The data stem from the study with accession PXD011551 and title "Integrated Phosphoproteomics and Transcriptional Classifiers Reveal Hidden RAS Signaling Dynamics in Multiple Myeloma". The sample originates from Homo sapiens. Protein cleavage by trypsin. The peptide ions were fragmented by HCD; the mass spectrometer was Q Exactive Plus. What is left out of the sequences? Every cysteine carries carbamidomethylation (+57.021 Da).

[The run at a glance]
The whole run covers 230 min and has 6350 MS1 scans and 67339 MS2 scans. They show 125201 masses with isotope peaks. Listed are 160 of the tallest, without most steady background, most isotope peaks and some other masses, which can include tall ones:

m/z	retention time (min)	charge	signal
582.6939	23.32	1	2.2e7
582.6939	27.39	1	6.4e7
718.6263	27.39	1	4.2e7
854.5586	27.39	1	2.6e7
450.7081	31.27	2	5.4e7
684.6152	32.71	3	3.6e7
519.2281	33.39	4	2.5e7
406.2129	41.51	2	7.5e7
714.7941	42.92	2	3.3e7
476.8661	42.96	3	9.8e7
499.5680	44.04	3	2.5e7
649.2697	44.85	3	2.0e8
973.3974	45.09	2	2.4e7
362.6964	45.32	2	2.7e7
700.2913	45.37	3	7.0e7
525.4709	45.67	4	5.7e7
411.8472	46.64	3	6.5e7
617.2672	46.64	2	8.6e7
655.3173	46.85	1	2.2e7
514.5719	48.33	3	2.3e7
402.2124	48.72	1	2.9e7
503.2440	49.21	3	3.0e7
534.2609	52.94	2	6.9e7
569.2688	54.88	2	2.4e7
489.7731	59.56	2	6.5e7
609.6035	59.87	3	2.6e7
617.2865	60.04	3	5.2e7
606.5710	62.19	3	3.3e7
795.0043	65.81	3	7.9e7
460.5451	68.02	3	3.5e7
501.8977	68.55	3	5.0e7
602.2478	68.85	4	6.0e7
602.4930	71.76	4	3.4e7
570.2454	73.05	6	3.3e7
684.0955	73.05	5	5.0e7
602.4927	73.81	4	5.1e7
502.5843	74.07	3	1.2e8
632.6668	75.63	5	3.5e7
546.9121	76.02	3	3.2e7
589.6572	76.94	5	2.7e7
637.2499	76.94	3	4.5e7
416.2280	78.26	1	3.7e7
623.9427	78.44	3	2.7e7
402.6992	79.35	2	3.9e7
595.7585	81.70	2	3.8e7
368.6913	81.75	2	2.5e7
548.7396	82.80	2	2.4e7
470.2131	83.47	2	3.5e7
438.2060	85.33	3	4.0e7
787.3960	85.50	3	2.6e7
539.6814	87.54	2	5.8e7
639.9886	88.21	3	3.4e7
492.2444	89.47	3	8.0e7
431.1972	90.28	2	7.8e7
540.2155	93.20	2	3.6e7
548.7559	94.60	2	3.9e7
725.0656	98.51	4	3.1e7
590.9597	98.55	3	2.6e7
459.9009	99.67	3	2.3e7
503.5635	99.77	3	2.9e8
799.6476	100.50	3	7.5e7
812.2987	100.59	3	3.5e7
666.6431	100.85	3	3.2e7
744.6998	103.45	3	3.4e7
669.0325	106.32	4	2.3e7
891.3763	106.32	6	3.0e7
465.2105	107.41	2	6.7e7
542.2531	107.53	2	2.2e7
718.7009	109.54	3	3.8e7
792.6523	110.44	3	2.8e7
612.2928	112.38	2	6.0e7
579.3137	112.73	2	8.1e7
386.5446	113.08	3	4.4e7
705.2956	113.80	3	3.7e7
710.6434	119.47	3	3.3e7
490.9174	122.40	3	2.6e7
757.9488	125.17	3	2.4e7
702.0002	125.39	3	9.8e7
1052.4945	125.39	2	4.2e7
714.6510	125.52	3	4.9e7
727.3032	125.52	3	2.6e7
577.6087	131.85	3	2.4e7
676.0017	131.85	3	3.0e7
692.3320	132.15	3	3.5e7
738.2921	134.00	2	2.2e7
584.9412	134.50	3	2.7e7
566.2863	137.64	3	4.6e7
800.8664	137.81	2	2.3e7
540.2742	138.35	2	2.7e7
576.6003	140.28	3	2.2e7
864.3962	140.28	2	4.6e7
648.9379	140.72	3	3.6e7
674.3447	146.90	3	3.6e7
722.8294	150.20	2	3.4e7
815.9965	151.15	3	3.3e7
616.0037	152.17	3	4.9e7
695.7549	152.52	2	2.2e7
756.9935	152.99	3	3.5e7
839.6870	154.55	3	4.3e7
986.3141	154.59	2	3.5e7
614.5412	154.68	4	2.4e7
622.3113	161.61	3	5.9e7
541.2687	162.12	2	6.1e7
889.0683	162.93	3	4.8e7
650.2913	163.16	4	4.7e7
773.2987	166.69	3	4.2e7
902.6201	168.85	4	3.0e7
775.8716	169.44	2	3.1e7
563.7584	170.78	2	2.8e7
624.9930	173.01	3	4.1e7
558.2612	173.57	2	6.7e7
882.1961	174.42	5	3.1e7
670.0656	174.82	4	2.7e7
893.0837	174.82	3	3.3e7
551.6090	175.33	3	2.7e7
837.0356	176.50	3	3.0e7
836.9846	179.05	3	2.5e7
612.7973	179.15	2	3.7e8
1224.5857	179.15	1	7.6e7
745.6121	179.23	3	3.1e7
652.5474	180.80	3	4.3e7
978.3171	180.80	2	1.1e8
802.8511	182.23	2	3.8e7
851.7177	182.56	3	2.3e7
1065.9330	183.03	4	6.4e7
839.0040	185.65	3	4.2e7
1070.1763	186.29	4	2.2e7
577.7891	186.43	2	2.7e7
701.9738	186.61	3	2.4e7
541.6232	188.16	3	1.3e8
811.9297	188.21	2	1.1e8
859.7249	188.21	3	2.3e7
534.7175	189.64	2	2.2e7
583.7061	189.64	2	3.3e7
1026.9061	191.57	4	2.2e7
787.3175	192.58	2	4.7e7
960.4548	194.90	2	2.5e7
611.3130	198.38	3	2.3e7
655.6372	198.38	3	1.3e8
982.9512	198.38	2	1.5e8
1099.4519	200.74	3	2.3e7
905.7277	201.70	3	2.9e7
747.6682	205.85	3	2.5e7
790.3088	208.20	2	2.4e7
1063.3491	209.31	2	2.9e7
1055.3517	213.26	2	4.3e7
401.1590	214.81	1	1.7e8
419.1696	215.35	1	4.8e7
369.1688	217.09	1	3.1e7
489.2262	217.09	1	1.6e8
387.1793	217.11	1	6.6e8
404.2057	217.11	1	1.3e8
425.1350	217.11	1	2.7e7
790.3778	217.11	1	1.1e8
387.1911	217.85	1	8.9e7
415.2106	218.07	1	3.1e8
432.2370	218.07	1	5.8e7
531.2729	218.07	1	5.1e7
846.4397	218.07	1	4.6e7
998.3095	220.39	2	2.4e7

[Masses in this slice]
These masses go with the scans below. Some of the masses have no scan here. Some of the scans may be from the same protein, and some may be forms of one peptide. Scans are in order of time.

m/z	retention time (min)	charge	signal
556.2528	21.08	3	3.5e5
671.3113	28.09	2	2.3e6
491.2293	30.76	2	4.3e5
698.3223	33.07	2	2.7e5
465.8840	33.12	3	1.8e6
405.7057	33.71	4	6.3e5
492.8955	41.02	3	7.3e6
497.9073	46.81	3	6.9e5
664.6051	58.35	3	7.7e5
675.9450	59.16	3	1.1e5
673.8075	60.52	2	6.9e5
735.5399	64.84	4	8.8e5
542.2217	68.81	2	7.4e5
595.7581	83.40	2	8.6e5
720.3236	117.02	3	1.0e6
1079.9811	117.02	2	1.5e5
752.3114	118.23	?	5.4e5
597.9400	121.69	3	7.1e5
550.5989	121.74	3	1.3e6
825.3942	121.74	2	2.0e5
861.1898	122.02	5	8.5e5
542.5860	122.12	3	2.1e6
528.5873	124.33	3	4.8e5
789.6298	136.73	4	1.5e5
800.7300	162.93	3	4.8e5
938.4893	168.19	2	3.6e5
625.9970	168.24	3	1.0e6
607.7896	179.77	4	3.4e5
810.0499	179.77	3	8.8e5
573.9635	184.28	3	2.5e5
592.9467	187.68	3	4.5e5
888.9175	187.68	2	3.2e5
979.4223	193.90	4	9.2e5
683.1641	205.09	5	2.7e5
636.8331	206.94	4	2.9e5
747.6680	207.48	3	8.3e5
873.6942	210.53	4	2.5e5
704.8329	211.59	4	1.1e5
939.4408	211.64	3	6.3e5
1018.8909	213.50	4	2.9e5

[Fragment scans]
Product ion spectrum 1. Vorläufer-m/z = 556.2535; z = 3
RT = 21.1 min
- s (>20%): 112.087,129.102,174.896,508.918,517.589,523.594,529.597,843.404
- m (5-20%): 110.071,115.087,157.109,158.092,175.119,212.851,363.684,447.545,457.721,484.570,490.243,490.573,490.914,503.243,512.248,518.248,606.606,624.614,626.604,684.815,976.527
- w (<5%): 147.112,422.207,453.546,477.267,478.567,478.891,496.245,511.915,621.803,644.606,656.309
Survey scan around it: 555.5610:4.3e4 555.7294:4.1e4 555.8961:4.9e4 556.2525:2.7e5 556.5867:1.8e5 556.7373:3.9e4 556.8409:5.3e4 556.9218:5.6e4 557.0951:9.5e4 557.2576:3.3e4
First choice: RTS[+79.9663]NERPGSGQGQGR 80% or RT[+79.9663]SNERPGSGQGQGR 10%
From: Smad nuclear-interacting protein 1 (SNIP1, Q8TAD8)
Fragment ions for the leading candidate: imm(R-NH3) at 112.087, y1-H2O at 157.109, y1-NH3 at 158.092, y1 at 175.119, b6-H3PO4^2+ at 363.684, y9^2+ at 422.207, prec-H3PO4^3+ at 523.594, y12^2+ at 621.803, y13-H3PO4^2+ at 656.309, y9 at 843.404

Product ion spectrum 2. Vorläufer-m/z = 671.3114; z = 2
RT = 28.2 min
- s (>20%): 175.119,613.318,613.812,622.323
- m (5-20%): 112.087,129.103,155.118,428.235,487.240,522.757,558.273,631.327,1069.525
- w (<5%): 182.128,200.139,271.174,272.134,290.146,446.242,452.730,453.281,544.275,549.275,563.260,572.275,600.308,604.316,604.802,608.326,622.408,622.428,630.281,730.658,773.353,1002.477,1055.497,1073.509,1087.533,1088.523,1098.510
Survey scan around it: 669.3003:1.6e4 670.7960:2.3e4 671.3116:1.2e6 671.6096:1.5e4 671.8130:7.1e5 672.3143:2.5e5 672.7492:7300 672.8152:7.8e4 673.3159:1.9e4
First choice: KAAS[+79.9663]LTEDRDR 85% or KAASLT[+79.9663]EDRDR 15%
From: Eukaryotic translation initiation factor 4 gamma 1 (EIF4G1, Q04637)
Fragment ions for the leading candidate: imm(R-NH3) at 112.087, y1 at 175.119, b2-H2O at 182.128, b2 at 200.139, b3 at 271.174, y2-H2O at 272.134, y2 at 290.146, y3-H2O at 428.235, y3 at 446.242, y7^2+ at 452.730, b5-H3PO4 at 453.281, y8-H3PO4^2+ at 487.240, y9-H3PO4^2+ at 522.757, y10-H3PO4^2+ at 558.273, prec-H3PO4^2+ at 622.323, y6-H2O at 773.353, b10-H3PO4 at 1069.525

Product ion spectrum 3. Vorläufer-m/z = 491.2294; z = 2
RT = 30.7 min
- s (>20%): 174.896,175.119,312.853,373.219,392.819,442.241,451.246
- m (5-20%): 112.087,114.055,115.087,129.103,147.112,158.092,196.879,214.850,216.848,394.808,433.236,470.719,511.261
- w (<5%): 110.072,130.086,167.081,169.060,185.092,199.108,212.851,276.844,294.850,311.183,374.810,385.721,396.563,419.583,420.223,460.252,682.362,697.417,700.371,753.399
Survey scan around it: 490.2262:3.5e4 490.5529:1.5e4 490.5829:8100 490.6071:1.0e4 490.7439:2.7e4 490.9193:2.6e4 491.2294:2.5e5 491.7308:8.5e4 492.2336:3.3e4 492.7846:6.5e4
First choice: [+42.0106]-AATRS[+79.9663]PTR 55% or [+42.0106]-AAT[+79.9663]RSPTR 45%
From: Inactive ubiquitin thioesterase OTULINL (OTULINL, Q9NUU6)
Fragment ions for the leading candidate: imm(R-NH3) at 112.087, b1 at 114.055, y1-NH3 at 158.092, b2-H2O at 167.081, y1 at 175.119, b2 at 185.092, y3 at 373.219, y7-H3PO4^2+ at 385.721, b4 at 442.241, b5-H3PO4 at 511.261

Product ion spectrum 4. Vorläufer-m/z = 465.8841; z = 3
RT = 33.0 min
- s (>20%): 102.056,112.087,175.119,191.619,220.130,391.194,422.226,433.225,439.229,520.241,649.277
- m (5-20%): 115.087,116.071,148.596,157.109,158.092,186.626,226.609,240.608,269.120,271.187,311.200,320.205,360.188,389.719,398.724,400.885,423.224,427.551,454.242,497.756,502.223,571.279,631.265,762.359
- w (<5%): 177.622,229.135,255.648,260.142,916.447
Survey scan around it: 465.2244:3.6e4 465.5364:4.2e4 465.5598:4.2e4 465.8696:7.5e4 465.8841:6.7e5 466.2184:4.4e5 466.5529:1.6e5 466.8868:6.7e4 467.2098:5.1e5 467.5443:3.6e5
First choice: RRS[+79.9663]GPLEESER 99%
From: Coiled-coil domain-containing protein 9 (CCDC9, Q9Y3X0)
Fragment ions: imm(E) at 102.056, imm(R-NH3) at 112.087, b2-NH3^2+ at 148.596, b2^2+ at 157.109, y1-NH3 at 158.092, y1 at 175.119, b3-H3PO4^2+ at 191.619, b4-H3PO4^2+ at 220.130, b3^2+ at 240.608, b4^2+ at 269.120, b7-H3PO4^2+ at 389.719, y3 at 391.194, prec-H3PO4^3+ at 433.225, b8-H3PO4^2+ at 454.242, b9-H3PO4^2+ at 497.756, y4-H2O at 502.223, y4 at 520.241, y10-H3PO4^2+ at 571.279, y5-H2O at 631.265, y5 at 649.277, y6 at 762.359, y8 at 916.447

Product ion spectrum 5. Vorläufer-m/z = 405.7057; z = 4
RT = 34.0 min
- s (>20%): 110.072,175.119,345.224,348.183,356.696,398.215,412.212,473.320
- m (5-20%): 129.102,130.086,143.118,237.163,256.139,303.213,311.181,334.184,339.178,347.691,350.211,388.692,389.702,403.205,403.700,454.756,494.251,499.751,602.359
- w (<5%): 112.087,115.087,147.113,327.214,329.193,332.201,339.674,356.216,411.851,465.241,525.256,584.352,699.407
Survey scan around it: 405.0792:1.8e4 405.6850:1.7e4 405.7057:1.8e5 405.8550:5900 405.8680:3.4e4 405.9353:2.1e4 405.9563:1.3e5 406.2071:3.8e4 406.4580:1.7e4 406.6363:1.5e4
First choice: S[+79.9663]RERPSQPEGLRK 75% or SRERPS[+79.9663]QPEGLRK 25%
From: Eukaryotic translation initiation factor 4 gamma 1 (EIF4G1, Q04637)
Fragment ions for the leading candidate: imm(R-NH3) at 112.087, y1-H2O at 129.102, y1-NH3 at 130.086, y1 at 147.113, y4^2+ at 237.163, b4-H3PO4^2+ at 256.139, y2 at 303.213, internal-GLR at 327.214, b6-H3PO4^2+ at 348.183, y6^2+ at 350.211, b7-H3PO4^2+ at 412.212, y4 at 473.320, b9-H3PO4^2+ at 525.256, y5-H2O at 584.352, y5 at 602.359, y6 at 699.407

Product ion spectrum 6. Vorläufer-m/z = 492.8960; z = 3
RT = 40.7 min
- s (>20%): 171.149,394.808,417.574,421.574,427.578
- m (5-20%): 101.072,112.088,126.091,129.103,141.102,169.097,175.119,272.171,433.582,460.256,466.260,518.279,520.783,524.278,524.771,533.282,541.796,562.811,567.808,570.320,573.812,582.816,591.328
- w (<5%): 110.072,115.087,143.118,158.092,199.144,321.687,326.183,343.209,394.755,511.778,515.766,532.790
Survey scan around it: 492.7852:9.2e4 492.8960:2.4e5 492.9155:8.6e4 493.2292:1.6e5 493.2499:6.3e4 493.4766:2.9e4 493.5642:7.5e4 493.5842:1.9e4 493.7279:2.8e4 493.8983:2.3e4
First choice: VVQRS[+79.9663]SLS[+79.9663]RER 45% or VVQRSS[+79.9663]LS[+79.9663]RER 35% or VVQRS[+79.9663]S[+79.9663]LSRER 10%
From: Eukaryotic translation initiation factor 4 gamma 1 (EIF4G1, Q04637)
Fragment ions for the leading candidate: imm(Q) at 101.072, imm(R-NH3) at 112.088, y1-NH3 at 158.092, a2 at 171.149, y1 at 175.119, b2 at 199.144, y5-H3PO4^2+ at 321.687, y3 at 460.256

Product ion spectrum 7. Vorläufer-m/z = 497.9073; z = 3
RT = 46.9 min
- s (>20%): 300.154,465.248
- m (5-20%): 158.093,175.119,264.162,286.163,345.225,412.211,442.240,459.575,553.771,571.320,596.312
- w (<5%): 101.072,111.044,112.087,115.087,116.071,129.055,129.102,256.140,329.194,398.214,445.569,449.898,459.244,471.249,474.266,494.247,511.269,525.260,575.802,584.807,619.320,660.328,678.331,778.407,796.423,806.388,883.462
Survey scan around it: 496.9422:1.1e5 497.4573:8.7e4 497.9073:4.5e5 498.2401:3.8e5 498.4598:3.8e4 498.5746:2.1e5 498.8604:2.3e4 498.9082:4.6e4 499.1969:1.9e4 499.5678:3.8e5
First choice: S[+79.9663]RERPSQPEGLR 99%
From: Eukaryotic translation initiation factor 4 gamma 1 (EIF4G1, Q04637)
Fragment ions: imm(Q) at 101.072, imm(R-NH3) at 112.087, y1-NH3 at 158.093, y1 at 175.119, b4-H3PO4^2+ at 256.140, y5^2+ at 286.163, internal-EGL at 300.154, y3 at 345.225, b7-H3PO4^2+ at 412.211, y11^3+ at 442.240, prec-H3PO4^3+ at 465.248, y4 at 474.266, b4-H3PO4 at 511.269, b9-H3PO4^2+ at 525.260, b10-H3PO4^2+ at 553.771, y5 at 571.320, y10-H2O^2+ at 575.802, y10^2+ at 584.807, y8 at 883.462

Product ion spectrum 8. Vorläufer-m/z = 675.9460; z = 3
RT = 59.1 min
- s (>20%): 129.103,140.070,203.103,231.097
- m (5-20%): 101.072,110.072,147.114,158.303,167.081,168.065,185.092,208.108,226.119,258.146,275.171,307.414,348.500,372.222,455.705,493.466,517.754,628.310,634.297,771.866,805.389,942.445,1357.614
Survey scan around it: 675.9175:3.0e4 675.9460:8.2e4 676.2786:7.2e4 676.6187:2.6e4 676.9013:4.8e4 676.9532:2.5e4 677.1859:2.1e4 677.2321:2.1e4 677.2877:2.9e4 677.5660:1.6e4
First choice: TESS[+79.9663]PSEASQHSMQSPQK 65% or TES[+79.9663]SPSEASQHSMQSPQK 10% or TESSPS[+79.9663]EASQHSMQSPQK 10%
From: Sex comb on midleg-like protein 2 (SCML2, Q9UQR0)
Fragment ions for the leading candidate: imm(Q) at 101.072, imm(H) at 110.072, y1-H2O at 129.103, y1 at 147.114, internal-PS-H2O at 167.081, internal-PS at 185.092, a2 at 203.103, internal-PQ at 226.119, b2 at 231.097, y2-NH3 at 258.146, y2 at 275.171, y3 at 372.222, y7 at 805.389, y8 at 942.445, y12 at 1357.614

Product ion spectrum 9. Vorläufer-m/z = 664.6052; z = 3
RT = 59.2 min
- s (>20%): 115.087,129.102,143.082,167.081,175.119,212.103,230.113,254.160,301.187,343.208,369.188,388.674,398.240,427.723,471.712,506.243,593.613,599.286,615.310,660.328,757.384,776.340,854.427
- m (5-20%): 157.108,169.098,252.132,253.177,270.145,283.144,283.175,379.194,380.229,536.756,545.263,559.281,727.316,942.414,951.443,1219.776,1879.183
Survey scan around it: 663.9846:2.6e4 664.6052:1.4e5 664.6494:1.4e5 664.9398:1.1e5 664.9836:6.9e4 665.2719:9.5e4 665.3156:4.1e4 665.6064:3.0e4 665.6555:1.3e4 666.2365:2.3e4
First choice: RPDHSGGS[+79.9663]PS[+79.9663]PPTSEPAR 85% or RPDHS[+79.9663]GGSPS[+79.9663]PPTSEPAR 10%
From: Smad nuclear-interacting protein 1 (SNIP1, Q8TAD8)
Fragment ions for the leading candidate: y1-H2O at 157.108, internal-PA at 169.098, y1 at 175.119, b2 at 254.160, y3 at 343.208, b3 at 369.188, y7^2+ at 379.194, b8-H3PO4^2+ at 388.674, y8^2+ at 427.723, b4 at 506.243, y5 at 559.281, y6 at 660.328, y7 at 757.384, b8-H3PO4 at 776.340, y8 at 854.427

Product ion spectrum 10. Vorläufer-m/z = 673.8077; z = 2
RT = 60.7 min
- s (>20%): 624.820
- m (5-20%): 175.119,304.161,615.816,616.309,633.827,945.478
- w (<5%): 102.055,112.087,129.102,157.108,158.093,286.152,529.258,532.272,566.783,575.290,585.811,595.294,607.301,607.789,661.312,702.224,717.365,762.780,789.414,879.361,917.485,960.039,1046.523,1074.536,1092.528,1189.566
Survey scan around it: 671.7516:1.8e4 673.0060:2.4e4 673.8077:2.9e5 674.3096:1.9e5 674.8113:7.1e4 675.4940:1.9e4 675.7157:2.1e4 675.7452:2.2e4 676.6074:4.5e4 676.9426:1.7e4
First choice: RS[+79.9663]FSKEVEER 55% or RSFS[+79.9663]KEVEER 45%
From: Eukaryotic translation initiation factor 4 gamma 1 (EIF4G1, Q04637)
Fragment ions for the leading candidate: imm(E) at 102.055, imm(R-NH3) at 112.087, y1-H2O at 157.108, y1-NH3 at 158.093, y1 at 175.119, y2-H2O at 286.152, y2 at 304.161, y4 at 532.272, prec-H3PO4^2+ at 624.820, y5 at 661.312, b6-H3PO4 at 717.365, y6 at 789.414, b8-H3PO4 at 945.478, y9-H3PO4 at 1092.528

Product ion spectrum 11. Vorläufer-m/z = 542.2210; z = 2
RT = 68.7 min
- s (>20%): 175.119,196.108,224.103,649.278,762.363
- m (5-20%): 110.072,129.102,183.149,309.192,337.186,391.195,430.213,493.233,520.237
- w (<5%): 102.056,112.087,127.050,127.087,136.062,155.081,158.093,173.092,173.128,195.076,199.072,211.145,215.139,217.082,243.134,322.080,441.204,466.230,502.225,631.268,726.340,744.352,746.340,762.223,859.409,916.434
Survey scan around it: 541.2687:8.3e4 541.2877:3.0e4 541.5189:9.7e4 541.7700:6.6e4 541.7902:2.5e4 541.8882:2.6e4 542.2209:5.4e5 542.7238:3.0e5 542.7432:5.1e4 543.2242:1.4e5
Relative to scan 4, this peptide measures about 312.20 Da lighter. Shared peaks include scan 4's y1, y3, y4, y5, y6 and y8.
First choice: S[+79.9663]GPLEESER 99%
From: Coiled-coil domain-containing protein 9 (CCDC9, Q9Y3X0)
Fragment ions: imm(E) at 102.056, imm(R-NH3) at 112.087, b2-H3PO4 at 127.050, internal-GP-CO at 127.087, internal-GP at 155.081, y1-NH3 at 158.093, y1 at 175.119, internal-PL-CO at 183.149, internal-ES-H2O at 199.072, internal-PL at 211.145, internal-LE-CO at 215.139, internal-ES at 217.082, b3-H3PO4 at 224.103, internal-LE at 243.134, b3 at 322.080, b4-H3PO4 at 337.186, y3 at 391.195, y7^2+ at 430.213, b5-H3PO4 at 466.230, prec-H3PO4^2+ at 493.233, y4-H2O at 502.225, y4 at 520.237, y5-H2O at 631.268, y5 at 649.278, y6-H2O at 744.352, y6 at 762.363, y7 at 859.409, y8 at 916.434

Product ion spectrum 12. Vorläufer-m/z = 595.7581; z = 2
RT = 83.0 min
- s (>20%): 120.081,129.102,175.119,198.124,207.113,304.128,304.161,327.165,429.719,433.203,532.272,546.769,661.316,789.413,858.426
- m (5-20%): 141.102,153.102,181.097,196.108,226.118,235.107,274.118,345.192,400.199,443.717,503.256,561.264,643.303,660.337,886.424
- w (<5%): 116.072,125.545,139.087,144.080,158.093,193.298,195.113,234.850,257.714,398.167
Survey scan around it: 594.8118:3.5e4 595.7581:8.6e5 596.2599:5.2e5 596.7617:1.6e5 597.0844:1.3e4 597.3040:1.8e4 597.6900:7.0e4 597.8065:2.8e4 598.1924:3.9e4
First choice: SFS[+79.9663]KEVEER 99%
From: Eukaryotic translation initiation factor 4 gamma 1 (EIF4G1, Q04637)
Fragment ions: imm(F) at 120.081, y1-NH3 at 158.093, y1 at 175.119, a2 at 207.113, b2 at 235.107, b3-H3PO4 at 304.128, y2 at 304.161, y7-H3PO4^2+ at 429.719, y3 at 433.203, y8-H3PO4^2+ at 503.256, y4 at 532.272, prec-H3PO4^2+ at 546.769, b5-H3PO4 at 561.264, y5-H2O at 643.303, b6-H3PO4 at 660.337, y5 at 661.316, y6 at 789.413, y7-H3PO4 at 858.426

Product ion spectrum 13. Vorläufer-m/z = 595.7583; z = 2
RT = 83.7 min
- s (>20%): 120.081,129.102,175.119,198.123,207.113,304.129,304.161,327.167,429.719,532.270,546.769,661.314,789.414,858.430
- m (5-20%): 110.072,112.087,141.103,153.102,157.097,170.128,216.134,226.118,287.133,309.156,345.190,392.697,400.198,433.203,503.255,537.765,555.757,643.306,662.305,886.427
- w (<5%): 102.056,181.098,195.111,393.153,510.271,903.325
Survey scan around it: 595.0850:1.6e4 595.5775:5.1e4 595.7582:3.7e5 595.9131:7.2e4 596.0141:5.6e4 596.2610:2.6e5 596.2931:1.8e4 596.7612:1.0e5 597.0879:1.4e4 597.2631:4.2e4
Same precursor as scan 12. The peaks in common include scan 12's y1, y2, y3, y4, y5 and y6.
First choice: SFS[+79.9663]KEVEER 99%
From: Eukaryotic translation initiation factor 4 gamma 1 (EIF4G1, Q04637)
Fragment ions: imm(E) at 102.056, imm(R-NH3) at 112.087, imm(F) at 120.081, y1 at 175.119, a2 at 207.113, y2-NH3 at 287.133, b3-H3PO4 at 304.129, y2 at 304.161, y7-H3PO4^2+ at 429.719, y3 at 433.203, y8-H3PO4^2+ at 503.255, y4 at 532.270, prec-H3PO4^2+ at 546.769, y5-H2O at 643.306, y5 at 661.314, y6 at 789.414, y7-H3PO4 at 858.430

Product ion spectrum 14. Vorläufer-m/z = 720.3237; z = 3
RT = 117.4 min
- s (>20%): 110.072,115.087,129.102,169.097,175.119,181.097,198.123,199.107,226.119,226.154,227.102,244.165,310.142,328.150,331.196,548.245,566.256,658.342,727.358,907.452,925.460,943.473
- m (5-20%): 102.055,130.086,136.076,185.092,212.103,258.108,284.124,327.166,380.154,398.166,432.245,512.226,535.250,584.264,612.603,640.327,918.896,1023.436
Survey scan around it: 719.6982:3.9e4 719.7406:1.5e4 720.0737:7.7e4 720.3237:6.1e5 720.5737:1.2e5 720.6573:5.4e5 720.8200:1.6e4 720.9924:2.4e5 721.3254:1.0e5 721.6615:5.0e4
First choice: EGAASPAPETPQPTS[+79.9663]PETSPK 85%
From: Coiled-coil domain-containing protein 9 (CCDC9, Q9Y3X0)
Fragment ions: a1 at 102.055, y1-H2O at 129.102, y1-NH3 at 130.086, y2-H2O at 226.154, y2 at 244.165, b3 at 258.108, internal-PET-H2O at 310.142, internal-TPQ at 327.166, internal-PET at 328.150, y3 at 331.196, b5-H2O at 398.166, y4 at 432.245, y9^2+ at 512.226, b7-H2O at 566.256, b7 at 584.264, y6-H2O at 640.327, y6 at 658.342, y7-H3PO4 at 727.358, y9-H3PO4 at 925.460, y9 at 1023.436

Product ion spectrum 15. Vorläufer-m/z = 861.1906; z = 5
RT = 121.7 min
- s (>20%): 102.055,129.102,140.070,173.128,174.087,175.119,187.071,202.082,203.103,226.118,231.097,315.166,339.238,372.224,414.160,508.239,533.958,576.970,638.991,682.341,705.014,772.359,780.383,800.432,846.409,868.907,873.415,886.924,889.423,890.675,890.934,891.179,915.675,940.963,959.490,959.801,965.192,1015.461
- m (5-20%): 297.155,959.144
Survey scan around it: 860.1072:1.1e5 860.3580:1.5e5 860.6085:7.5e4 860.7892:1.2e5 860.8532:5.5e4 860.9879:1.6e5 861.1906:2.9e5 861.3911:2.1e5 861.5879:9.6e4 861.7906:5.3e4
First choice: TENS[+79.9663]LANENQQPIKS[+79.9663]EPESEGEEPKRPPGICERPHR isolated at M+2 20% or TENS[+79.9663]LANENQQPIKSEPES[+79.9663]EGEEPKRPPGICERPHR isolated at M+2 15% or TENSLANENQQPIKS[+79.9663]EPES[+79.9663]EGEEPKRPPGICERPHR isolated at M+2 15%
From: Lysine-specific demethylase 2B (KDM2B, Q8NHM5), if the peptide is right
Fragment ions for the leading candidate: imm(E) at 102.055, y1 at 175.119, a2 at 203.103, b2 at 231.097, internal-PIK at 339.238, b4-H3PO4 at 414.160, y13^3+ at 533.958, y14^3+ at 576.970, y16^3+ at 638.991, y13^2+ at 800.432

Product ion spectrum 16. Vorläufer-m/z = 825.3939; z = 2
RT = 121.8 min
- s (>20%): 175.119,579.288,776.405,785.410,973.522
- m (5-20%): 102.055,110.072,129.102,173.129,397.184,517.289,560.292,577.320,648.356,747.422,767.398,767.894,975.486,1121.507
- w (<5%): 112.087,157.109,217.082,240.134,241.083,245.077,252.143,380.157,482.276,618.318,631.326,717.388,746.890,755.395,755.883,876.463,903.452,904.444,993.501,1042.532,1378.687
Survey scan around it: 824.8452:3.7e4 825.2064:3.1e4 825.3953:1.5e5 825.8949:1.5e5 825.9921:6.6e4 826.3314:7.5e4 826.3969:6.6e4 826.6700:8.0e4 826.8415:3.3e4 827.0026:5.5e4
First choice: [-17.0265]-QERLS[+79.9663]PEVAPPAHR 99%
From: Smad nuclear-interacting protein 1 (SNIP1, Q8TAD8)
Fragment ions: imm(E) at 102.055, imm(H) at 110.072, imm(R-NH3) at 112.087, y1-H2O at 157.109, y1 at 175.119, b2 at 241.083, b3-NH3 at 380.157, b3 at 397.184, y5-NH3 at 560.292, y5 at 577.320, b5-H3PO4 at 579.288, y6-NH3 at 631.326, y6 at 648.356, y7 at 747.422, prec-H3PO4^2+ at 776.405, y8 at 876.463, b8-H3PO4 at 904.444, y9 at 973.522, b9-H3PO4 at 975.486, y10-H3PO4 at 1042.532

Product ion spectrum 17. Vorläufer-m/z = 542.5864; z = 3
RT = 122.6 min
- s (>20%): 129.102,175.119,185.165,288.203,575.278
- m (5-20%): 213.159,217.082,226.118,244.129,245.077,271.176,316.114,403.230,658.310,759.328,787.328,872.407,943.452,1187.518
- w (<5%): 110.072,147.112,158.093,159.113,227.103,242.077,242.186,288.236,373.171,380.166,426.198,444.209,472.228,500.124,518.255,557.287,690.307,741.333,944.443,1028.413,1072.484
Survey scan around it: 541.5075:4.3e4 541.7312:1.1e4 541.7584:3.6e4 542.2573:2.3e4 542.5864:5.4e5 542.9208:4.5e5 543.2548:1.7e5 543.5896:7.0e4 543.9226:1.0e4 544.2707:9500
First choice: VIKDEALS[+79.9663]DGDDLR 99%
From: DNA repair protein complementing XP-C cells (XPC, Q01831)
Fragment ions: y1-NH3 at 158.093, y1 at 175.119, a2 at 185.165, b2 at 213.159, internal-DE-CO at 217.082, internal-IK at 242.186, internal-KD at 244.129, internal-DE at 245.077, y2-NH3 at 271.176, y2 at 288.203, internal-DEA at 316.114, internal-KDE at 373.171, y7-H3PO4^2+ at 380.166, y3 at 403.230, internal-KDEA at 444.209, y9-H3PO4^2+ at 472.228, y4 at 518.255, y5 at 575.278, y12-H3PO4^2+ at 658.310, y6 at 690.307, y7-H3PO4 at 759.328, y8-H3PO4 at 872.407, y9-H3PO4 at 943.452, y10-H3PO4 at 1072.484, y11-H3PO4 at 1187.518

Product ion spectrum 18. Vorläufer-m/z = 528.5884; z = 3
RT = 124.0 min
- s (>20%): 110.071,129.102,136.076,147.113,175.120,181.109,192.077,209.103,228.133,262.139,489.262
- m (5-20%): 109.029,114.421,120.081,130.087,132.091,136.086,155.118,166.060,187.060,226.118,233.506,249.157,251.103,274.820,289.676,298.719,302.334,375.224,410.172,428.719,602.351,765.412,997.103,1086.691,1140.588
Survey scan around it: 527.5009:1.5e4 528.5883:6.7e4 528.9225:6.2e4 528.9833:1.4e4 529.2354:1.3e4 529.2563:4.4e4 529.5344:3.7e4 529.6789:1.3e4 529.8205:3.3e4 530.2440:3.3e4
First choice: AHSKS[+79.9663]LDYLNLDK 65% or AHS[+79.9663]KSLDYLNLDK 30%
From: Macrophage immunometabolism regulator (MACIR, Q96GV9)
Fragment ions for the leading candidate: imm(H) at 110.071, y1-H2O at 129.102, y1-NH3 at 130.087, imm(Y) at 136.076, y1 at 147.113, a2 at 181.109, b2 at 209.103, internal-LN at 228.133, y2 at 262.139, y3 at 375.224, b7^2+ at 410.172, y4 at 489.262, y5 at 602.351, y6 at 765.412

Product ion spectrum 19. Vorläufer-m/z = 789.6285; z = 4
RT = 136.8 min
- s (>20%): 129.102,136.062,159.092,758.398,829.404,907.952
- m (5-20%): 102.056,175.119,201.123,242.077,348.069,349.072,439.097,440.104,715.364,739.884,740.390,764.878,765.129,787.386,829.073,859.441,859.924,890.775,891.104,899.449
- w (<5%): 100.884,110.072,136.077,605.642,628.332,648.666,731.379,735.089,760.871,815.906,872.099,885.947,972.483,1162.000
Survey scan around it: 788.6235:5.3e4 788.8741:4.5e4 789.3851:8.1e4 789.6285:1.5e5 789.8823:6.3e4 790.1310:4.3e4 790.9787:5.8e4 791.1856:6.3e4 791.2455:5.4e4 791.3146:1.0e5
First choice: LSWGKGS[+79.9663]SGGSGAKPSDAASEAARPATSTLNR isolated at M+1 25% or LSWGKGSS[+79.9663]GGSGAKPSDAASEAARPATSTLNR isolated at M+1 20% or LSWGKGSSGGS[+79.9663]GAKPSDAASEAARPATSTLNR isolated at M+1 10%
From: Eukaryotic translation initiation factor 4 gamma 1 (EIF4G1, Q04637), if the peptide is right
Fragment ions for the leading candidate: imm(E) at 102.056, imm(W) at 159.092, y1 at 175.119, b2 at 201.123, y18^3+ at 605.642, y15^2+ at 758.398, prec-H3PO4^4+ at 764.878, prec-H3PO4^4+ iso1 at 765.129, y16^2+ at 815.906, y18^2+ at 907.952

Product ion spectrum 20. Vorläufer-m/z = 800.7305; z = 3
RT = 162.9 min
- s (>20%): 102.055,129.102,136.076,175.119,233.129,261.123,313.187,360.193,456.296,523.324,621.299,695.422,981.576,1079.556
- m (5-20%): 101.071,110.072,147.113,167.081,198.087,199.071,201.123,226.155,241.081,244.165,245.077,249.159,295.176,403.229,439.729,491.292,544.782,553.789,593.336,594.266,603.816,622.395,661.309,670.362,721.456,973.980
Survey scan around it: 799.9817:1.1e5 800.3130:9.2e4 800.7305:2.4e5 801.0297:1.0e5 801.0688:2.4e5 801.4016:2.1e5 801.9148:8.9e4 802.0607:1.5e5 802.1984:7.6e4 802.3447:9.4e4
First choice: QSTKRS[+79.9663]PQQTVPYVVPLS[+79.9663]PK 60% or QSTKRSPQQT[+79.9663]VPYVVPLS[+79.9663]PK 15% or QST[+79.9663]KRSPQQTVPYVVPLS[+79.9663]PK 10% or QS[+79.9663]TKRSPQQTVPYVVPLS[+79.9663]PK 5%
From: Sex comb on midleg-like protein 2 (SCML2, Q9UQR0)
Fragment ions for the leading candidate: a1 at 101.071, y1-H2O at 129.102, imm(Y) at 136.076, y1 at 147.113, b2-H2O at 198.087, b2-NH3 at 199.071, internal-TV at 201.123, y2-H2O at 226.155, internal-PY-CO at 233.129, y2 at 244.165, internal-PY at 261.123, y3-H3PO4 at 313.187, internal-VPY at 360.193, y9-H3PO4^2+ at 491.292, y5-H3PO4 at 523.324, y5 at 621.299, y6-H3PO4 at 622.395, b11^2+ at 661.309, b6-H3PO4 at 670.362, y7-H3PO4 at 721.456, y9-H3PO4 at 981.576, y9 at 1079.556

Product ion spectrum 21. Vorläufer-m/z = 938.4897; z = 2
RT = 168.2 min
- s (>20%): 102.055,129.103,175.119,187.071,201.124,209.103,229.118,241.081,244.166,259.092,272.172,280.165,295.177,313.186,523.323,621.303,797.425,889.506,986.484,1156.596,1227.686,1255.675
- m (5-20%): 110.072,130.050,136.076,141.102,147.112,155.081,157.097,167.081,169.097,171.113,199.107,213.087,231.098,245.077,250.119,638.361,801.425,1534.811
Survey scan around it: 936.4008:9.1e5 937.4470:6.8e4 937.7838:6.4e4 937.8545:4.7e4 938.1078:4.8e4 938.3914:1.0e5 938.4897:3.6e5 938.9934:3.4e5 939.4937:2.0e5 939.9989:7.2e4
First choice: RSPQQTVPYVVPLS[+79.9663]PK 90%
From: Sex comb on midleg-like protein 2 (SCML2, Q9UQR0)
Fragment ions: y1-H2O at 129.103, imm(Y) at 136.076, y1 at 147.112, internal-TV at 201.124, y2 at 244.166, y3-H3PO4 at 313.186, y5-H3PO4 at 523.323, y5 at 621.303, b7 at 797.425, y7-H2O at 801.425, prec-H3PO4^2+ at 889.506, a11 at 1227.686, b11 at 1255.675

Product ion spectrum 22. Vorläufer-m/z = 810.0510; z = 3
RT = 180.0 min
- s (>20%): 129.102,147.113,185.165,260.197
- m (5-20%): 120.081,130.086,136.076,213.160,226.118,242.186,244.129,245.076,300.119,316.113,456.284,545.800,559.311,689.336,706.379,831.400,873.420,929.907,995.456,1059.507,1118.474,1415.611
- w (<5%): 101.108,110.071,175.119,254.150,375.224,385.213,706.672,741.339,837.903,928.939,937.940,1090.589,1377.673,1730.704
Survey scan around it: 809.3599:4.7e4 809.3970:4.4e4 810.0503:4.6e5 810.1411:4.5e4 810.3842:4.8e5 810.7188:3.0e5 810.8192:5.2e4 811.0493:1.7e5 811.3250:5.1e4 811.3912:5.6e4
Compared with scan 17, the neutral mass is about 802.39 Da heavier. Shared peaks include scan 17's b2. Shifted by that mass: scan 17's y2 to 1090.589 (y9 here), y5 to 1377.673 (y12 here).
First choice: VIKDEALS[+79.9663]DGDDLRDFPSDLK 99%
From: DNA repair protein complementing XP-C cells (XPC, Q01831)
Fragment ions: imm(K) at 101.108, imm(F) at 120.081, y1-H2O at 129.102, y1-NH3 at 130.086, y1 at 147.113, a2 at 185.165, b2 at 213.160, y2-H2O at 242.186, internal-KD at 244.129, internal-DE at 245.076, y2 at 260.197, internal-PSD at 300.119, internal-DEA at 316.113, y3 at 375.224, b4 at 456.284, y9^2+ at 545.800, y5 at 559.311, y12^2+ at 689.336, y6 at 706.379, y15-H3PO4^2+ at 837.903, y16-H3PO4^2+ at 873.420, y17-H3PO4^2+ at 937.940, y18-H3PO4^2+ at 995.456, y19-H3PO4^2+ at 1059.507, y9 at 1090.589, y12 at 1377.673

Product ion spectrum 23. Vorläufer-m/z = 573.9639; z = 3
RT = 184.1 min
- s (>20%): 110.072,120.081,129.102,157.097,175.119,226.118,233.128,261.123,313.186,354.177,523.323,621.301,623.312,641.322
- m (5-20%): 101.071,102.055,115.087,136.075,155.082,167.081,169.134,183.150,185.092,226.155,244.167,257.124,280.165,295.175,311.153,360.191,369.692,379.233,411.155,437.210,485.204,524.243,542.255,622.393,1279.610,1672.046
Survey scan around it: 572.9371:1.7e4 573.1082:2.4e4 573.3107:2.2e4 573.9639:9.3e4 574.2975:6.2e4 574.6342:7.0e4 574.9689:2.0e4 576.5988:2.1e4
Against scan 21, the neutral mass is about 156.09 Da lighter. The peaks in common include that scan's y2 and y5. Shifted by that mass: that scan's b7 to 641.322 (b6 here).
First choice: SPQQTVPYVVPLS[+79.9663]PK 99%
From: Sex comb on midleg-like protein 2 (SCML2, Q9UQR0)
Fragment ions: imm(Q) at 101.071, y1-H2O at 129.102, imm(Y) at 136.075, a2 at 157.097, b2-H2O at 167.081, b2 at 185.092, internal-PQ at 226.118, y2-H2O at 226.155, internal-PY-CO at 233.128, y2 at 244.167, internal-QQ at 257.124, internal-PY at 261.123, y5^2+ at 311.153, y3-H3PO4 at 313.186, internal-PQQ at 354.177, internal-VPY at 360.191, y5-H3PO4 at 523.323, y4 at 524.243, b5 at 542.255, y5 at 621.301, y6-H3PO4 at 622.393, b6-H2O at 623.312, b6 at 641.322

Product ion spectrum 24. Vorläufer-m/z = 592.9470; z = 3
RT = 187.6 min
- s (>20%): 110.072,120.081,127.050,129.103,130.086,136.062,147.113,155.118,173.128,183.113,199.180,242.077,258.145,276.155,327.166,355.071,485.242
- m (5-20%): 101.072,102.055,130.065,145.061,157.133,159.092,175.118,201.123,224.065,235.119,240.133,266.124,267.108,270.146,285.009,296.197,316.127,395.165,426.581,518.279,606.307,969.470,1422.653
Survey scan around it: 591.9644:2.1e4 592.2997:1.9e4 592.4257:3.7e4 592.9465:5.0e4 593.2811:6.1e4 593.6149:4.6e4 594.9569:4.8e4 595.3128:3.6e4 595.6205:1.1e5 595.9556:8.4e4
First choice: GDS[+79.9663]LILEHQWELEK 90%
From: Kinesin-like protein KIF1B (KIF1B, O60333)
Fragment ions: imm(Q) at 101.072, imm(E) at 102.055, imm(H) at 110.072, y1-H2O at 129.103, y1-NH3 at 130.086, a2 at 145.061, y1 at 147.113, imm(W) at 159.092, b3-H3PO4 at 242.077, y2-H2O at 258.145, y2 at 276.155, internal-EHQ at 395.165, y7^2+ at 485.242, y4 at 518.279, y9^2+ at 606.307, y7 at 969.470

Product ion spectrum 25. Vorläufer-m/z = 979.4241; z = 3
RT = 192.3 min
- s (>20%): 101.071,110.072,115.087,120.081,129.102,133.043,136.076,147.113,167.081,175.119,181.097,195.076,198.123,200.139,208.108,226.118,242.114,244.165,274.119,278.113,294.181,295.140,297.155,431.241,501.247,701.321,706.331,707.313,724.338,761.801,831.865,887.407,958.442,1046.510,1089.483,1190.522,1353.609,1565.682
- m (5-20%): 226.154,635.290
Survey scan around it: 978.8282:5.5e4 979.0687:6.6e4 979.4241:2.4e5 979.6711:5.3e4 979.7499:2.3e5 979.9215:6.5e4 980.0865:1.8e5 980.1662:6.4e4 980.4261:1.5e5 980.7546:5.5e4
First choice: QSHAASAAPQASS[+79.9663]PPDYTMAWAEYYR 70% or QSHAASAAPQAS[+79.9663]SPPDYTMAWAEYYR 20%
From: Far upstream element-binding protein 3 (FUBP3, Q96I24)
Fragment ions for the leading candidate: a1 at 101.071, imm(H) at 110.072, imm(Y) at 136.076, y1 at 175.119, internal-PQ-CO at 198.123, internal-PQ at 226.118, internal-APQ at 297.155, y3 at 501.247, b7-H2O at 635.290, y5 at 701.321, b8-H2O at 706.331, b8-NH3 at 707.313, b8 at 724.338, y13^2+ at 831.865, y6 at 887.407, y7 at 958.442, y8 at 1089.483, y9 at 1190.522, y10 at 1353.609, y12 at 1565.682

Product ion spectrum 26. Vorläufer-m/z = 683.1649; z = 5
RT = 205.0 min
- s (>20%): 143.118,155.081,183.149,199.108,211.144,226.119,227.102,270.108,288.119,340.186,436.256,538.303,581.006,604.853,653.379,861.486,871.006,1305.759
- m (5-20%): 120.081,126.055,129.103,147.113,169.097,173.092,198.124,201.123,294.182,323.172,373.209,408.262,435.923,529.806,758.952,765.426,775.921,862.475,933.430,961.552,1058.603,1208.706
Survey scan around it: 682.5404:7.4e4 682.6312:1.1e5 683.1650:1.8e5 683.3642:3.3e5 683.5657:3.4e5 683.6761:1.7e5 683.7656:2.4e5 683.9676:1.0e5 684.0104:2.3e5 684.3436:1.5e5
First choice: GIPLATGDTS[+79.9663]PEPELLPGAPLPPPKEVINGNIK 45% or GIPLAT[+79.9663]GDTSPEPELLPGAPLPPPKEVINGNIK 5% or GIPLATGDT[+79.9663]SPEPELLPGAPLPPPKEVINGNIK 5%
From: Eukaryotic translation initiation factor 3 subunit G (EIF3G, O75821), if the peptide is right
Fragment ions for the leading candidate: y1-H2O at 129.103, a2 at 143.118, y1 at 147.113, internal-PGA at 226.119, internal-PGAP at 323.172, internal-PEL at 340.186, y12^3+ at 435.923, internal-PGAPL at 436.256, y17^3+ at 581.006, y11^2+ at 604.853, y12^2+ at 653.379, y17^2+ at 871.006, y11 at 1208.706, y12 at 1305.759

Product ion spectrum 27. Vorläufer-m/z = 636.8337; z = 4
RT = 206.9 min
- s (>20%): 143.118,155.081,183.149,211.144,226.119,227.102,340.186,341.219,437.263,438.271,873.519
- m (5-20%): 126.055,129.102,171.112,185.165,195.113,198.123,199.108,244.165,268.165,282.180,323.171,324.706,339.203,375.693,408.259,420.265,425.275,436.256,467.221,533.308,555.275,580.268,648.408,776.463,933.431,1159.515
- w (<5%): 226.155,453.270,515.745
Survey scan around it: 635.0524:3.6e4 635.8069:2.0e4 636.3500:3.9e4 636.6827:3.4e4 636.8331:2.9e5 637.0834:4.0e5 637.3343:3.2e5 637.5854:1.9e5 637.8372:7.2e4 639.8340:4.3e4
First choice: GIPLATGDTS[+79.9663]PEPELLPGAPLPPPK 70% or GIPLATGDT[+79.9663]SPEPELLPGAPLPPPK 10% or GIPLAT[+79.9663]GDTSPEPELLPGAPLPPPK 10%
From: Eukaryotic translation initiation factor 3 subunit G (EIF3G, O75821)
Fragment ions for the leading candidate: y1-H2O at 129.102, a2 at 143.118, internal-PG at 155.081, b2 at 171.112, internal-IP-CO at 183.149, internal-PP at 195.113, internal-PE-CO at 199.108, internal-IP at 211.144, internal-PGA at 226.119, y2-H2O at 226.155, internal-PE at 227.102, y2 at 244.165, b3 at 268.165, internal-PLA at 282.180, internal-PGAP at 323.171, y6^2+ at 324.706, internal-LPGA at 339.203, internal-PEL at 340.186, y3 at 341.219, internal-PGAPL at 436.256, y9^2+ at 437.263, y4 at 438.271, internal-PELL at 453.270, internal-PGAPLP at 533.308, internal-PLATGD at 555.275, y6 at 648.408, y8 at 776.463, y9 at 873.519

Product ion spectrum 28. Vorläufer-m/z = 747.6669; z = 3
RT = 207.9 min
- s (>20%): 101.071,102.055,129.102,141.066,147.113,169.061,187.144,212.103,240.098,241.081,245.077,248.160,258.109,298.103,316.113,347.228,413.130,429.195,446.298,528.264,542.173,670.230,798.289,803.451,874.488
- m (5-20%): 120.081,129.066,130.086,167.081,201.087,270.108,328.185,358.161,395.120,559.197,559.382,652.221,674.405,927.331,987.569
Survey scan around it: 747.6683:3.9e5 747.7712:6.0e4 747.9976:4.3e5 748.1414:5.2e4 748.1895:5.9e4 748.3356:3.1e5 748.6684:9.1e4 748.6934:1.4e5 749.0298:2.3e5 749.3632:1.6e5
First choice: [+42.0106]-S[+79.9663]GEDEQQEQTIAEDLVVTK 99%
From: Proliferation-associated protein 2G4 (PA2G4, Q9UQ80)
Fragment ions: imm(Q) at 101.071, imm(E) at 102.055, y1-H2O at 129.102, y1-NH3 at 130.086, y1 at 147.113, b2-H3PO4 at 169.061, internal-AE at 201.087, internal-EQ-H2O at 240.098, internal-ED at 245.077, y2 at 248.160, internal-EQ at 258.109, b3-H3PO4 at 298.103, internal-AED at 316.113, internal-DLV at 328.185, y3 at 347.228, internal-EDL at 358.161, b4-H3PO4 at 413.130, internal-IAED at 429.195, y4 at 446.298, b5-H3PO4 at 542.173, y5 at 559.382, b6-H3PO4 at 670.230, y6 at 674.405, b7-H3PO4 at 798.289, y7 at 803.451, y8 at 874.488, b8-H3PO4 at 927.331, y9 at 987.569

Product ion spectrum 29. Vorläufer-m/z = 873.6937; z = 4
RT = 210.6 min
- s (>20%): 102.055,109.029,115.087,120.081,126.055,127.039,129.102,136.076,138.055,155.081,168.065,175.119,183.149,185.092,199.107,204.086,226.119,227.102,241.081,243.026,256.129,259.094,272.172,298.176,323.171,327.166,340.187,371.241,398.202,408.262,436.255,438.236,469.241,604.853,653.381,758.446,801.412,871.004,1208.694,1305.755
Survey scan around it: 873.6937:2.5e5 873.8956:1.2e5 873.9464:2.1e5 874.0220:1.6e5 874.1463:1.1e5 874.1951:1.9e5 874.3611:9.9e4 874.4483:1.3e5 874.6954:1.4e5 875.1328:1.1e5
First choice: GIPLAT[+79.9663]GDTS[+79.9663]PEPELLPGAPLPPPKEVINGNIK 30% or GIPLATGDT[+79.9663]S[+79.9663]PEPELLPGAPLPPPKEVINGNIK 25%
From: Eukaryotic translation initiation factor 3 subunit G (EIF3G, O75821), if the peptide is right
Fragment ions for the leading candidate: imm(E) at 102.055, y1-H2O at 129.102, y11^2+ at 604.853, y12^2+ at 653.381, y14^2+ at 758.446, y17^2+ at 871.004, y11 at 1208.694, y12 at 1305.755

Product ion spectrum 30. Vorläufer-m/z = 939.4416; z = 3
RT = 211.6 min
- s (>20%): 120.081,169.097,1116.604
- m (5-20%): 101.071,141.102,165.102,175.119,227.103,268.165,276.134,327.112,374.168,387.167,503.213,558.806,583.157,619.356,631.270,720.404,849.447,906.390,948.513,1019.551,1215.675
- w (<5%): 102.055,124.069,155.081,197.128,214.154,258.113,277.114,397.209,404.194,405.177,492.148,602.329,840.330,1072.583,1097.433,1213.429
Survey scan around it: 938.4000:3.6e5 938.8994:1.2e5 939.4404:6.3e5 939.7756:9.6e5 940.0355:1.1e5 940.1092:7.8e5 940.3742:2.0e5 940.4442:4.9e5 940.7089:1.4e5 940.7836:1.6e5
First choice: ASS[+79.9663]PCPEFEQFQIVPAVETPYLAR 65% or AS[+79.9663]SPCPEFEQFQIVPAVETPYLAR 20%
From: Kinesin-like protein KIF1B (KIF1B, O60333)
Fragment ions for the leading candidate: imm(Q) at 101.071, imm(E) at 102.055, imm(F) at 120.081, internal-PA-CO at 141.102, internal-PA at 169.097, y1 at 175.119, internal-VP at 197.128, internal-PE at 227.103, internal-VPA at 268.165, internal-QF at 276.134, internal-PEF at 374.168, internal-FEQ-H2O at 387.167, internal-PAVE at 397.209, internal-QFQ at 404.194, internal-FEQ at 405.177, internal-PEFE at 503.213, y10^2+ at 558.806, b5 at 583.157, y5-NH3 at 602.329, y5 at 619.356, internal-PEFEQ at 631.270, y6 at 720.404, y7 at 849.447, y8 at 948.513, y9 at 1019.551, y10 at 1116.604, b10 at 1213.429, y11 at 1215.675

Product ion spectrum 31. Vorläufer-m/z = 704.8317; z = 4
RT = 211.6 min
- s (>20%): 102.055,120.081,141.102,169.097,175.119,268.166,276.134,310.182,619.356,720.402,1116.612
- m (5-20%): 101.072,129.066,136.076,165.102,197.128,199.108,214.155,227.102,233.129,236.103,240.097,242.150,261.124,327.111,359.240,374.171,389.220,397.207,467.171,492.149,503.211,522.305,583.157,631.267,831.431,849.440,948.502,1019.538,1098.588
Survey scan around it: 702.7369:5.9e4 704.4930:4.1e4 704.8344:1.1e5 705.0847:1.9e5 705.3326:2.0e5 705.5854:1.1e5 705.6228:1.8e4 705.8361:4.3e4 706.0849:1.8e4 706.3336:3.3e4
First choice: ASS[+79.9663]PCPEFEQFQIVPAVETPYLAR 65% or AS[+79.9663]SPCPEFEQFQIVPAVETPYLAR 25%
From: Kinesin-like protein KIF1B (KIF1B, O60333)
Fragment ions for the leading candidate: imm(Q) at 101.072, imm(E) at 102.055, imm(F) at 120.081, imm(Y) at 136.076, internal-PA-CO at 141.102, internal-PA at 169.097, y1 at 175.119, internal-VP at 197.128, internal-TP at 199.108, internal-QI-CO at 214.155, internal-PE at 227.102, internal-PY-CO at 233.129, internal-QI at 242.150, internal-PY at 261.124, internal-VPA at 268.166, internal-QF at 276.134, y5^2+ at 310.182, y3 at 359.240, internal-PEF at 374.171, internal-FQI at 389.220, internal-PAVE at 397.207, internal-PEFE at 503.211, y4 at 522.305, b5 at 583.157, y5 at 619.356, internal-PEFEQ at 631.267, y6 at 720.402, y7-H2O at 831.431, y7 at 849.440, y10-H2O at 1098.588, y10 at 1116.612

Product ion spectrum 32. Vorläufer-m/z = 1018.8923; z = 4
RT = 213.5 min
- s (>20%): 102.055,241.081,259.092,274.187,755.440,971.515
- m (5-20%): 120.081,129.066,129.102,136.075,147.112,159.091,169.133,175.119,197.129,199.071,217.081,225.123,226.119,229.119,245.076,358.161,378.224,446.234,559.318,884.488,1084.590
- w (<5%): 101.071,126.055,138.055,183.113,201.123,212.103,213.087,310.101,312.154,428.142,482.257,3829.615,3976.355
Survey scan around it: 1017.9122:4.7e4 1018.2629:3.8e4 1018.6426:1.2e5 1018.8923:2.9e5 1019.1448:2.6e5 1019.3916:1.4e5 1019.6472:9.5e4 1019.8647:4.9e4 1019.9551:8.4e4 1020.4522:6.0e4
First choice: GATM[+15.9949]NEDS[+79.9663]NEEEEES[+79.9663]ENDWEEVEELSEPVLGDVR isolated at M+1 40% or GAT[+79.9663]M[+15.9949]NEDSNEEEEES[+79.9663]ENDWEEVEELSEPVLGDVR isolated at M+1 25% or GAT[+79.9663]M[+15.9949]NEDS[+79.9663]NEEEEESENDWEEVEELSEPVLGDVR isolated at M+1 20%
From: DNA repair protein complementing XP-C cells (XPC, Q01831)
Fragment ions for the leading candidate: a2 at 101.071, imm(E) at 102.055, b2 at 129.066, imm(W) at 159.091, internal-PV-CO at 169.133, y1 at 175.119, internal-LS-H2O at 183.113, internal-PV at 197.129, internal-SE-H2O at 199.071, internal-LS at 201.123, b3-H2O at 212.103, internal-SE at 217.081, internal-EV at 229.119, internal-EE-H2O at 241.081, internal-ED at 245.076, internal-EE at 259.092, y2 at 274.187, internal-EEV at 358.161, y7^2+ at 378.224, y4 at 446.234, internal-PVLGD at 482.257, y5 at 559.318, y7 at 755.440, y8 at 884.488, y9 at 971.515, y10 at 1084.590

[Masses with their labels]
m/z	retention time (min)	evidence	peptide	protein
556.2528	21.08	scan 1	RTS[+79.9663]NERPGSGQGQGR (site uncertain)	SNIP1
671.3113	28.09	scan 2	KAAS[+79.9663]LTEDRDR (site uncertain)	EIF4G1
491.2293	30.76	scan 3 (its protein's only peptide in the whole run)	[+42.0106]-AATRS[+79.9663]PTR (site uncertain)	OTULINL (rests on one peptide)
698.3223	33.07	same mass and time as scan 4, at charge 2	RRS[+79.9663]GPLEESER	CCDC9
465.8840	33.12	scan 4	RRS[+79.9663]GPLEESER	CCDC9
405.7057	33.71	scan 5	S[+79.9663]RERPSQPEGLRK (site uncertain)	EIF4G1
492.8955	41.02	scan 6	VVQRS[+79.9663]SLS[+79.9663]RER (site uncertain)	EIF4G1
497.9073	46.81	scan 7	S[+79.9663]RERPSQPEGLR	EIF4G1
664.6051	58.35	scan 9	RPDHSGGS[+79.9663]PS[+79.9663]PPTSEPAR (site uncertain)	SNIP1
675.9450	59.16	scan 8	TESS[+79.9663]PSEASQHSMQSPQK (site uncertain)	SCML2
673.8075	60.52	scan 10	RS[+79.9663]FSKEVEER (site uncertain)	EIF4G1
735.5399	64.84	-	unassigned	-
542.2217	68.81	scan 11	S[+79.9663]GPLEESER	CCDC9
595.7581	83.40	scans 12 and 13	SFS[+79.9663]KEVEER	EIF4G1
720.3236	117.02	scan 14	EGAASPAPETPQPTS[+79.9663]PETSPK	CCDC9
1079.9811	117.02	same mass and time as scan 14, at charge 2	EGAASPAPETPQPTS[+79.9663]PETSPK	CCDC9
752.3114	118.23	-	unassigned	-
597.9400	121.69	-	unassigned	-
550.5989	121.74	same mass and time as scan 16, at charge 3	[-17.0265]-QERLS[+79.9663]PEVAPPAHR	SNIP1
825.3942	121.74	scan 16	[-17.0265]-QERLS[+79.9663]PEVAPPAHR	SNIP1
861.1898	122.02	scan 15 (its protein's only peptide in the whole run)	TENS[+79.9663]LANENQQPIKS[+79.9663]EPESEGEEPKRPPGICERPHR isolated at M+2 (only a guess)	KDM2B, if the peptide is right (rests on one peptide)
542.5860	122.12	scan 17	VIKDEALS[+79.9663]DGDDLR	XPC
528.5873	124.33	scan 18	AHSKS[+79.9663]LDYLNLDK (site uncertain)	MACIR
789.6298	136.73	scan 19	LSWGKGS[+79.9663]SGGSGAKPSDAASEAARPATSTLNR isolated at M+1 (only a guess)	EIF4G1, if the peptide is right
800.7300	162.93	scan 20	QSTKRS[+79.9663]PQQTVPYVVPLS[+79.9663]PK (site uncertain)	SCML2
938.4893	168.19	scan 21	RSPQQTVPYVVPLS[+79.9663]PK	SCML2
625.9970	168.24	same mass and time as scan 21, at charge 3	RSPQQTVPYVVPLS[+79.9663]PK	SCML2
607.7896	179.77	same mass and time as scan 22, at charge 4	VIKDEALS[+79.9663]DGDDLRDFPSDLK	XPC
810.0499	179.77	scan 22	VIKDEALS[+79.9663]DGDDLRDFPSDLK	XPC
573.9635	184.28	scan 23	SPQQTVPYVVPLS[+79.9663]PK	SCML2
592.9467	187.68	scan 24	GDS[+79.9663]LILEHQWELEK	KIF1B
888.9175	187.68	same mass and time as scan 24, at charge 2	GDS[+79.9663]LILEHQWELEK	KIF1B
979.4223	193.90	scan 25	QSHAASAAPQASS[+79.9663]PPDYTMAWAEYYR (site uncertain)	FUBP3
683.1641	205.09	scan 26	GIPLATGDTS[+79.9663]PEPELLPGAPLPPPKEVINGNIK (only a guess)	EIF3G, if the peptide is right
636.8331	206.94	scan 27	GIPLATGDTS[+79.9663]PEPELLPGAPLPPPK (site uncertain)	EIF3G
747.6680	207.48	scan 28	[+42.0106]-S[+79.9663]GEDEQQEQTIAEDLVVTK	PA2G4
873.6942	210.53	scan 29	GIPLAT[+79.9663]GDTS[+79.9663]PEPELLPGAPLPPPKEVINGNIK (only a guess)	EIF3G, if the peptide is right
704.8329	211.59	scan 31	ASS[+79.9663]PCPEFEQFQIVPAVETPYLAR (site uncertain)	KIF1B
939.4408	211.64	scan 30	ASS[+79.9663]PCPEFEQFQIVPAVETPYLAR (site uncertain)	KIF1B
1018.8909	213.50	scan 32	GATM[+15.9949]NEDS[+79.9663]NEEEEES[+79.9663]ENDWEEVEELSEPVLGDVR isolated at M+1 (site uncertain)	XPC

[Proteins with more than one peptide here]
- Scans 1, 9 and 16: 3 peptides of Smad nuclear-interacting protein 1 (SNIP1, Q8TAD8). These scans cover residues 31-62 and 151-165 of its 396 residues.
- Scans 2, 5, 6, 7, 10, 12 and 13: 6 peptides of Eukaryotic translation initiation factor 4 gamma 1 (EIF4G1, Q04637). These scans cover residues 1140-1150 and 1184-1216 of its 1599 residues. Scan 19 may belong here too.
- Scans 4, 11 and 14: 3 peptides of Coiled-coil domain-containing protein 9 (CCDC9, Q9Y3X0). These scans cover residues 200-210 and 372-392 of its 531 residues.
- Scans 8, 20, 21 and 23: 4 peptides of Sex comb on midleg-like protein 2 (SCML2, Q9UQR0). These scans cover residues 253-270 and 494-513 of its 700 residues.
- Scans 17, 22 and 32: 3 peptides of DNA repair protein complementing XP-C cells (XPC, Q01831). These scans cover residues 87-107 and 115-148 of its 940 residues.
- Scans 24, 30 and 31: 2 peptides of Kinesin-like protein KIF1B (KIF1B, O60333). These scans cover residues 1485-1498 and 1657-1680 of its 1816 residues.